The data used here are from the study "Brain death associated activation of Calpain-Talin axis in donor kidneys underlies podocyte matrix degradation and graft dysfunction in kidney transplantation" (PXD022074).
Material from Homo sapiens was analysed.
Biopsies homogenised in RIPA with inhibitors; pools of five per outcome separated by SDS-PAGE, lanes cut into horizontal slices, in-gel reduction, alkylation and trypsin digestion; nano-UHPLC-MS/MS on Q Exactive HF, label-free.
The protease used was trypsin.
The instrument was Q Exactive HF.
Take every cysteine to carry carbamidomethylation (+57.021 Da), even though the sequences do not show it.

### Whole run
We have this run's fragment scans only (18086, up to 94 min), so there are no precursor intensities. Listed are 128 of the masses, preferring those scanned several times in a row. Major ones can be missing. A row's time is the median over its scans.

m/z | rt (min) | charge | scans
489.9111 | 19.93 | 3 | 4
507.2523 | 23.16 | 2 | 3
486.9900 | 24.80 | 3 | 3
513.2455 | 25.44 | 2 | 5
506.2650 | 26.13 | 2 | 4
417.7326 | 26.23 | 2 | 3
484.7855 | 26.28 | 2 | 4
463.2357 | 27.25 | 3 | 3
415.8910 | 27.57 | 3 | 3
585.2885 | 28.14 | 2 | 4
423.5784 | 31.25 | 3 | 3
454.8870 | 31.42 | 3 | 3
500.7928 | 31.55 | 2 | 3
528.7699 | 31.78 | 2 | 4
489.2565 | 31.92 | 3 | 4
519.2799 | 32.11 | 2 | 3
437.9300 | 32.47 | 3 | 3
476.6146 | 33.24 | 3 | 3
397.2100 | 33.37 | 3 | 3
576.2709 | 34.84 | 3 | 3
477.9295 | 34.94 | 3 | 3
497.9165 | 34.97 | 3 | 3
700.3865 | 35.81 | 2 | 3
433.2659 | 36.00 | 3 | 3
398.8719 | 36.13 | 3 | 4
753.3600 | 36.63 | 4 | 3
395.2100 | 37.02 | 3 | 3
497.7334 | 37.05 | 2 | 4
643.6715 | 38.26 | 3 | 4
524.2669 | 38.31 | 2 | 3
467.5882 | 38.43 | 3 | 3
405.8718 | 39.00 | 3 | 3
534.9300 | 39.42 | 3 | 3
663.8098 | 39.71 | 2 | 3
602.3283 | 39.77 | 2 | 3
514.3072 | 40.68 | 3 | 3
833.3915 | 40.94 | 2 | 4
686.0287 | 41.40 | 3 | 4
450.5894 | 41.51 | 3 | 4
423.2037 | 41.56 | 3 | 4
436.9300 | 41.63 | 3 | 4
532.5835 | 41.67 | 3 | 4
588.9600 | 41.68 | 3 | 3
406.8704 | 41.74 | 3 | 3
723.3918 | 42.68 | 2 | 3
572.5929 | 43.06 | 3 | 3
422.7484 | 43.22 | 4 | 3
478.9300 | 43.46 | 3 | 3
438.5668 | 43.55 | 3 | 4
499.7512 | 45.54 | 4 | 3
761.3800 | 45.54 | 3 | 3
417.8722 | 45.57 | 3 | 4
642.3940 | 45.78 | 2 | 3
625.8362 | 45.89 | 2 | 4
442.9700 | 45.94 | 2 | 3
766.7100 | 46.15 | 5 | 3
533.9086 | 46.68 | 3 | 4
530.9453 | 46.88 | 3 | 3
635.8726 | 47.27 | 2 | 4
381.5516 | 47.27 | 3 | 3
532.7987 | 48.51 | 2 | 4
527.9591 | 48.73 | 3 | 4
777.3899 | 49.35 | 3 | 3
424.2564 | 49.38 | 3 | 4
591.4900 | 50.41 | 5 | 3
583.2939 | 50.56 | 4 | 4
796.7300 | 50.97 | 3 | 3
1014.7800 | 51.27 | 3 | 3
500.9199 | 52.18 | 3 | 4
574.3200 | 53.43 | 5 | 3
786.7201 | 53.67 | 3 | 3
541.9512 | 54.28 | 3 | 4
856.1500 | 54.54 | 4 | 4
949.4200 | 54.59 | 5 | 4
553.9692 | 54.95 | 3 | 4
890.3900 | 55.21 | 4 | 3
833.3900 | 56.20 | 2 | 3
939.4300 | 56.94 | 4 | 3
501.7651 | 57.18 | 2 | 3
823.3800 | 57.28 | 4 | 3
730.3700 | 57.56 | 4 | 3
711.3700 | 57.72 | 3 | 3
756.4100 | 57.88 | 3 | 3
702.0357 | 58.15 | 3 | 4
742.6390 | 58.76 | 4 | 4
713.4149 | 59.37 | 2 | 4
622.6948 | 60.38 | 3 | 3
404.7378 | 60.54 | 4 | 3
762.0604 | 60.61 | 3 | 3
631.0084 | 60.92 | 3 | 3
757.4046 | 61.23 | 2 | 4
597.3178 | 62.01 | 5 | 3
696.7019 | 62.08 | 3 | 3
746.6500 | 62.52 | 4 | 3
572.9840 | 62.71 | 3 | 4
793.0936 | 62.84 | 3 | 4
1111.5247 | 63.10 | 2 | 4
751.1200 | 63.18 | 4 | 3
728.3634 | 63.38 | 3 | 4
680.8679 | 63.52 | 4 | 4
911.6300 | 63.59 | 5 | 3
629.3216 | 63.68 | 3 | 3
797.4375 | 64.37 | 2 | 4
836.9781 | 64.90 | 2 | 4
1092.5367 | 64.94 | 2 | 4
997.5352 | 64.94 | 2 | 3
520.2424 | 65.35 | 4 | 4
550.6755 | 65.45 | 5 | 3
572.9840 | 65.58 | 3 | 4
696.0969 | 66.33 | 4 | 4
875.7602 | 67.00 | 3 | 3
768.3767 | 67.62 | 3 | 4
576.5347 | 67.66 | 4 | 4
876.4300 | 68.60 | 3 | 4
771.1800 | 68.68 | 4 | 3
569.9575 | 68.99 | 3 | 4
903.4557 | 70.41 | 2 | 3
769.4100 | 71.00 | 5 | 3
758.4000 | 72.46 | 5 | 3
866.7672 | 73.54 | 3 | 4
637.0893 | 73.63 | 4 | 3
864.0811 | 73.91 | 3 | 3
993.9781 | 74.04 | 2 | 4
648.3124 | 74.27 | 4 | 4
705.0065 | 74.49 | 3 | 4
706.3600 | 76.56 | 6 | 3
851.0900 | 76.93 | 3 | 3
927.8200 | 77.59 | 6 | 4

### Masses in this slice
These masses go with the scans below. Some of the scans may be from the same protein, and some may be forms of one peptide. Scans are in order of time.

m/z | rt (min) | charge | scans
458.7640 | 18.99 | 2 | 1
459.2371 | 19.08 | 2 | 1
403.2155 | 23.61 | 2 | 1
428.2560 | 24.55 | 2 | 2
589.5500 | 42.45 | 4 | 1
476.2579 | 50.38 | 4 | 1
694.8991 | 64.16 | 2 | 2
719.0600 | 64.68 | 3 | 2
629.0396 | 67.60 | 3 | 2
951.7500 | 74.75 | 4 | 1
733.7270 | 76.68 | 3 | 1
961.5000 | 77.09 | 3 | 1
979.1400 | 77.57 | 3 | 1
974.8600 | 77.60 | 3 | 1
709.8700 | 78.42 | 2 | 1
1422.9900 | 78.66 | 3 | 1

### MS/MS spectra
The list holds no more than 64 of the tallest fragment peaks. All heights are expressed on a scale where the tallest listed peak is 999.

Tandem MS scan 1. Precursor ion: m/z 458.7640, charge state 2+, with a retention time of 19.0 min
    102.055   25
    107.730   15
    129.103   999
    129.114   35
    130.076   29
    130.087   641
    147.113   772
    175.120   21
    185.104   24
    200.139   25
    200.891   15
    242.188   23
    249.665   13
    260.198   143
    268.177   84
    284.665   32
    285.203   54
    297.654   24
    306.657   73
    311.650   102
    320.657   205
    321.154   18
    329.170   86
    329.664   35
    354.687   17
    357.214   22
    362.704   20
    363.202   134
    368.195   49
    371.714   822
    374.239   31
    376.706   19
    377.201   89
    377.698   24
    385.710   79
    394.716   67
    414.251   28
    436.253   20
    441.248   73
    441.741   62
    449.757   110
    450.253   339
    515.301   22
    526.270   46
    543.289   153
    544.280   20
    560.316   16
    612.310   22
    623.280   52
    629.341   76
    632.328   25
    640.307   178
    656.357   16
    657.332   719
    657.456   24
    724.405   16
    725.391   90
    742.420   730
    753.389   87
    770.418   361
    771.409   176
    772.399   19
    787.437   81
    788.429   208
Best hit: KREENLK (99%)
Fragment ions: immonium E 102.055; y1-H2O 129.103; immonium R 129.114; y1-NH3 130.087; y1 147.113; y2-H2O 242.188; y2 260.198; b2-NH3 268.177; b2 285.203; b5-NH3 2+ 320.657; b5 2+ 329.170; y3-NH3 357.214; y3 374.239; b6-H2O 2+ 376.706; b6-NH3 2+ 377.201; b6 2+ 385.710; y6 2+ 394.716; b3 414.251; precursor-H2O 2+ 449.757; precursor-NH3 2+ 450.253; b4-NH3 526.270; b4 543.289; a5 629.341; y5 632.328; b5-NH3 640.307; b5 657.332; a6 742.420; b6-NH3 753.389; b6 770.418; y6-NH3 771.409; y6 788.429

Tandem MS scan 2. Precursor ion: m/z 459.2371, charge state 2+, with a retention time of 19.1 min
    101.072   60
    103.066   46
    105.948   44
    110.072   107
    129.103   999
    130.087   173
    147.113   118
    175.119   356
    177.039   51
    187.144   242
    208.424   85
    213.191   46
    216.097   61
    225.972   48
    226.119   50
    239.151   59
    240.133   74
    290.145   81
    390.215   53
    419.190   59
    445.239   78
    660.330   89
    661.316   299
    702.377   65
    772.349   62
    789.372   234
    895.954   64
Best hit: KQEIEDR (99%)
Fragment ions: immonium Q 101.072; y1 175.119; b2-H2O 239.151; b2-NH3 240.133; y2 290.145; y3 419.190; y5 661.316; y6-NH3 772.349; y6 789.372

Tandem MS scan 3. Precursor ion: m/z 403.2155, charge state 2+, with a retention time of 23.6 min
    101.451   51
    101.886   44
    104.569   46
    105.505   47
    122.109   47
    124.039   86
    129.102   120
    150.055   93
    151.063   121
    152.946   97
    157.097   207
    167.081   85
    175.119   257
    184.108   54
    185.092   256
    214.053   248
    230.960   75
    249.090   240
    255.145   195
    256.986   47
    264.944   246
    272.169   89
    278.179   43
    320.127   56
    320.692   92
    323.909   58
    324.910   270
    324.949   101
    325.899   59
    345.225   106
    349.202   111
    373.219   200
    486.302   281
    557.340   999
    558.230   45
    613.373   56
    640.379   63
Best hit: TM[Oxidation]AITPR (99%)
Fragment ions: y1 175.119; b2-CH4SO 185.092; b2 249.090; y2-NH3 255.145; y2 272.169; b3 320.127; y3 373.219; y4 486.302; y5 557.340; y6-CH4SO 640.379

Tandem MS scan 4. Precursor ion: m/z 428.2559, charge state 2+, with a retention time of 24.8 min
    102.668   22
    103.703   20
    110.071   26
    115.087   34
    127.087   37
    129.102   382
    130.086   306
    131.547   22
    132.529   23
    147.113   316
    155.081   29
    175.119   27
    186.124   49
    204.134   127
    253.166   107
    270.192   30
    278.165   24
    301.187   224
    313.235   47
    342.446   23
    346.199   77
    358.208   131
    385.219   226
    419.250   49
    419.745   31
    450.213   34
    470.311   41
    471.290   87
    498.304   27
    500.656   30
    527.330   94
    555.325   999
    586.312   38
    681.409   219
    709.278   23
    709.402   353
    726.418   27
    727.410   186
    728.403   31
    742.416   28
Best hit: LRDLGPGK (99%)
Fragment ions: internal GP-CO 127.087; y1-H2O 129.102; y1-NH3 130.086; y1 147.113; internal GP 155.081; y2-H2O 186.124; y2 204.134; b2-NH3 253.166; b2 270.192; b5 2+ 278.165; y3 301.187; b7-H2O 2+ 346.199; y4 358.208; b3 385.219; precursor-H2O 2+ 419.250; precursor-NH3 2+ 419.745; a4 470.311; y5 471.290; b4 498.304; a5 527.330; b5 555.325; y6 586.312; b7 709.402; y7 742.416

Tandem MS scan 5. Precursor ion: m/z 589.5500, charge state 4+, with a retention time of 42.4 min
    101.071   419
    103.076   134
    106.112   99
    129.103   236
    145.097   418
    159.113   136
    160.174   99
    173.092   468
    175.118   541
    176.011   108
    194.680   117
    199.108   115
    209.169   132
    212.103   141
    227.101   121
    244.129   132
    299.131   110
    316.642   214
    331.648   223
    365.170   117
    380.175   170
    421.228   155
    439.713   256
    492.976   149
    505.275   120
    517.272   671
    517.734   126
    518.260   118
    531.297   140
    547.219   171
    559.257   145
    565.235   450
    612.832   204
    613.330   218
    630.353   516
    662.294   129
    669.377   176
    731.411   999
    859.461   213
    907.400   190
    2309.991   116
Best hit: TAACPNSSEVLYTSAKEELKR via the M+1 peak (85%) / other (15%)
Fragment ions: a2 145.097; b2 173.092; y1 175.118; b3 244.129; y9 2+ 531.297; y10 2+ 612.832; y10 2+ 13C 613.330; y11 2+ 669.377

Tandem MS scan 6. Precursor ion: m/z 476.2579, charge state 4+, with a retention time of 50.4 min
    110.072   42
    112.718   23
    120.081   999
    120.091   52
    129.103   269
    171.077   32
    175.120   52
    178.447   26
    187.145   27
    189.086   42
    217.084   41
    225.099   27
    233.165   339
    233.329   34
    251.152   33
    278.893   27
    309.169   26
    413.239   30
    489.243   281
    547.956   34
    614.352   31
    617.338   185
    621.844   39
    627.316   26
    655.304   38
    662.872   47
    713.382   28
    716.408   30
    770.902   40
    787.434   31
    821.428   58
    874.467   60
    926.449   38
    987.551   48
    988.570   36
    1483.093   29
Best hit: FLTDTSHLLSAVKGQER (99%)
Fragment ions: immonium H 110.072; immonium F 120.081; internal TS-H2O 171.077; y1 175.120; internal TS 189.086; internal SH 225.099; a2 233.165; y5 2+ 309.169; y11 3+ 413.239; y4 489.243; y15 3+ 547.956; y5 617.338; y12 2+ 662.872; y13 2+ 713.382; y6 716.408; y14 2+ 770.902; y7 787.434; y15 2+ 821.428; y8 874.467; y9 987.551

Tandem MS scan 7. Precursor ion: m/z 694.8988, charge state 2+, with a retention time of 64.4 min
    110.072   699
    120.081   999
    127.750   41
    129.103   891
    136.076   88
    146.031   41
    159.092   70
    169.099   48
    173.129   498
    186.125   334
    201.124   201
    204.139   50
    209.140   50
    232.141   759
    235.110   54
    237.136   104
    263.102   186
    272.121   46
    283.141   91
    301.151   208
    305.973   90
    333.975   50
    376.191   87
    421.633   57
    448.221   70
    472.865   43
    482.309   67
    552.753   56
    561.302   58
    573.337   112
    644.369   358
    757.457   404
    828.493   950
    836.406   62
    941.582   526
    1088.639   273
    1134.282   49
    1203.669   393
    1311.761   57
Best hit: GKDFLALALLDGR (99%)
Fragment ions: immonium F 120.081; b2-NH3 169.099; b2 186.125; y2 232.141; internal DF 263.102; b3-H2O 283.141; b3 301.151; b4 448.221; b5 561.302; y5 573.337; y6 644.369; y7 757.457; y8 828.493; y9 941.582; y10 1088.639; y11 1203.669

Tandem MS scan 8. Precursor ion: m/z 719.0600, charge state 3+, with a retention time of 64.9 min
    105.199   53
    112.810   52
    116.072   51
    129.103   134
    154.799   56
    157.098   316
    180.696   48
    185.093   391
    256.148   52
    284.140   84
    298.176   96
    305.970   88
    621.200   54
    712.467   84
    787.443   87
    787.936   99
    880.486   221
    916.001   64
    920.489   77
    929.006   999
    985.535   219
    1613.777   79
Best hit: SPLVMDVLNIQGVQRSLER via the M+1 peak (60%) / other (40%)
Fragment ions: a2 157.098; b2 185.093; b3 298.176; y16-NH3 2+ 920.489; y16 2+ 929.006; y17 2+ 985.535

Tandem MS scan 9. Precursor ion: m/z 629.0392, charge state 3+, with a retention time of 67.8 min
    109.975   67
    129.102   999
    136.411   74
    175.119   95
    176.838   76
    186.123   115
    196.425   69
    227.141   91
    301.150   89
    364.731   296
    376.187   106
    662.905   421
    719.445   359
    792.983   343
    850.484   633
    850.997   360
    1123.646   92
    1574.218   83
Best hit: GKDFLALALLDGRVQLR (90%)
Fragment ions: y1 175.119; b2 186.123; b3 301.150; y6 2+ 364.731; internal DFL 376.187; y12 2+ 662.905; y13 2+ 719.445; y14 2+ 792.983; y15 2+ 850.484; y10-NH3 1123.646

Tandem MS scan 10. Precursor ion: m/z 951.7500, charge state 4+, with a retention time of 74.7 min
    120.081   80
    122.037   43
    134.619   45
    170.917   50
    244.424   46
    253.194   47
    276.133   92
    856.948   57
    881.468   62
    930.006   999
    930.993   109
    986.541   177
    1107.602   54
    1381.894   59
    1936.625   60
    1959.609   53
Best hit: FQQLANISMSGNNLAEILPPALQDIKELQHDVQK via the M+1 peak (30%) / FQQLANISMSGNN[Deamidated]LAEILPPALQDIKELQHDVQK (10%) / FQQLANISMSGN[Deamidated]NLAEILPPALQDIKELQHDVQK (10%) / FQQLAN[Deamidated]ISMSGNNLAEILPPALQDIKELQHDVQK (10%) / other (40%)
Either deamidation, or the instrument picked a heavier isotope.
Fragment ions (best match): immonium F 120.081; b2 276.133; y15 2+ 881.468; y16 2+ 930.006; y17 2+ 986.541; y19 2+ 1107.602

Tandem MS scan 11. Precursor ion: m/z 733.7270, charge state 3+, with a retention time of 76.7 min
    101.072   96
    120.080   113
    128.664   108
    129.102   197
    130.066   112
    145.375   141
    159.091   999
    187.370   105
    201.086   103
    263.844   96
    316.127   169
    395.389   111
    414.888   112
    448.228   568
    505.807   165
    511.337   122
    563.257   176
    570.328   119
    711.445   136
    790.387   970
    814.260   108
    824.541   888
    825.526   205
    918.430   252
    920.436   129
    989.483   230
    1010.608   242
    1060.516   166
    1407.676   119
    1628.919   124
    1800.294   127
Best hit: LRQLSLLWEAAQGAVDSWR (99%)
Fragment ions: immonium Q 101.072; immonium W 159.091; internal EA 201.086; internal WE 316.127; y3 448.228; b8 2+ 505.807; b4 511.337; y4 563.257; b9 2+ 570.328; b6 711.445; y7 790.387; b7 824.541; y8 918.430; y9 989.483; b8 1010.608; y10 1060.516

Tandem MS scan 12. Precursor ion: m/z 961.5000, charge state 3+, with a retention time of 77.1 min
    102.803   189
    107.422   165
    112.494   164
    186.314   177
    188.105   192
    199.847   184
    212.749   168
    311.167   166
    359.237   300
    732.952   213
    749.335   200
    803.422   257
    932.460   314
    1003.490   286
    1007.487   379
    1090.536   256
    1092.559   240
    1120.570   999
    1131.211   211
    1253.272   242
Best hit: SIIM[Oxidation]RENFIPTIVNFSAEEISDAIR via the M+1 peak (85%) / other (15%)
Fragment ions: y3 359.237; y7 803.422; y8 932.460; y9 1003.490; b8 1007.487; y10 1090.536; b9 1120.570

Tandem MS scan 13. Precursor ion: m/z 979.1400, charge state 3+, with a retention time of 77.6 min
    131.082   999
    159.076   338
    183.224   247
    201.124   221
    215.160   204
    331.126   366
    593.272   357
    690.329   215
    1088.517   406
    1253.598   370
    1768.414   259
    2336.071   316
Best hit: SAGDVDTLAFDGRTFVEYLNAVTESEK via the M+1 peak (50%) / SAGDVDTLAFDGRTFVEYLN[Deamidated]AVTESEK (10%) / other (40%)
Either deamidation, or the instrument picked a heavier isotope.
Fragment ions (best match): a2 131.082; b2 159.076; internal VT 201.124; b4 331.126; y5 593.272; y19 2+ 1088.517

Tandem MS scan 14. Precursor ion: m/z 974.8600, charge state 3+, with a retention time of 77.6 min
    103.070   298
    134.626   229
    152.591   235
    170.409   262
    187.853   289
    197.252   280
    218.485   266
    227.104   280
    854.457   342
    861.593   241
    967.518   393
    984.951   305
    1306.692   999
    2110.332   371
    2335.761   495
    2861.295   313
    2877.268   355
Best hit: ESSSSLVLKEILQEAPELITEQLAHR via the M+2 peak (55%) / other (45%)
Fragment ions: y7 854.457; y8 967.518; y11 1306.692

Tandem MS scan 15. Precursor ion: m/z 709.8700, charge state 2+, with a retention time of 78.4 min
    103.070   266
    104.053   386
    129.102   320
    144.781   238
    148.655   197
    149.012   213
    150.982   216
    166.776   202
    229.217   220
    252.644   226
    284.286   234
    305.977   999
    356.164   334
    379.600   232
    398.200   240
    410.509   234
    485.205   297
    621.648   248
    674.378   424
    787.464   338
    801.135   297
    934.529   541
Best hit: [Gln->pyro-Glu]-QIMEFLKELER (90%)
Fragment ions: immonium M 104.053; b3 356.164; b4 485.205; y5 674.378; y6 787.464; y7 934.529

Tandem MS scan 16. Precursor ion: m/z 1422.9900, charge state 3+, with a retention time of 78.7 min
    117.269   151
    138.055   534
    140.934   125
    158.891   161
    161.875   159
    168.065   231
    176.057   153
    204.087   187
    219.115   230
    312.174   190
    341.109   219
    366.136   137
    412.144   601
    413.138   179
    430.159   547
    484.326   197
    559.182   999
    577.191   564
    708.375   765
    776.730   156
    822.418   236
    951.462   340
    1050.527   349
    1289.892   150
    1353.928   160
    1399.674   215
Best hit: no confident match

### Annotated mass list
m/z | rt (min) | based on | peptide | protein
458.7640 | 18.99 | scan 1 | KREENLK | DYNC1H1
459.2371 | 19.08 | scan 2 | KQEIEDR | SYNE2 (or a close relative)
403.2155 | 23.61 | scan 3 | TM[Oxidation]AITPR | DYNC1H1
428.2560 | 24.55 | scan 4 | LRDLGPGK | AGRN
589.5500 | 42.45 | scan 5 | TAACPNSSEVLYTSAKEELKR via the M+1 peak | SYNE2
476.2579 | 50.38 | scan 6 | FLTDTSHLLSAVKGQER | SYNE2
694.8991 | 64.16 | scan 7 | GKDFLALALLDGR | AGRN
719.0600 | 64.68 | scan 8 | SPLVMDVLNIQGVQRSLER via the M+1 peak (uncertain) | DYNC1H1, if the peptide is right
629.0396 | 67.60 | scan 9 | GKDFLALALLDGRVQLR | AGRN
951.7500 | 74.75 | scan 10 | FQQLANISMSGNNLAEILPPALQDIKELQHDVQK via the M+1 peak (only a guess) | SYNE2, if the peptide is right
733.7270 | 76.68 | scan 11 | LRQLSLLWEAAQGAVDSWR | SYNE2
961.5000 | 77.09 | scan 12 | SIIM[Oxidation]RENFIPTIVNFSAEEISDAIR via the M+1 peak | DYNC1H1
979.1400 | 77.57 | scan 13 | SAGDVDTLAFDGRTFVEYLNAVTESEK via the M+1 peak (only a guess) | a variant or close relative of AGRN, if the peptide is right
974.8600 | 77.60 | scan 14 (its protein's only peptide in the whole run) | ESSSSLVLKEILQEAPELITEQLAHR via the M+2 peak (uncertain) | PRUNE2, if the peptide is right (rests on one peptide)
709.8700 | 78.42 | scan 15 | [Gln->pyro-Glu]-QIMEFLKELER | VPS13D
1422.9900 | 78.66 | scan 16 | unknown | -

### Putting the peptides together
- Scans 1, 3 and 12: 3 peptides of Cytoplasmic dynein 1 heavy chain 1 (DYNC1H1, Q14204). These scans cover residues 441-447, 3168-3174 and 3340-3364 of its 4646 residues. Scan 8 may belong here too.
- Scans 2, 5, 6 and 11: 4 peptides of Nesprin-2 (SYNE2, Q8WXH0). These scans cover residues 5715-5731, 5909-5915, 6158-6178 and 6635-6653 of its 6885 residues. 1 of the peptides could also come from a close relative. Scan 10 may belong here too.
- Scans 4, 7 and 9: 3 peptides of Agrin (AGRN, O00468). These scans cover residues 1191-1198 and 1417-1433 of its 2068 residues. Scan 13 may belong here too.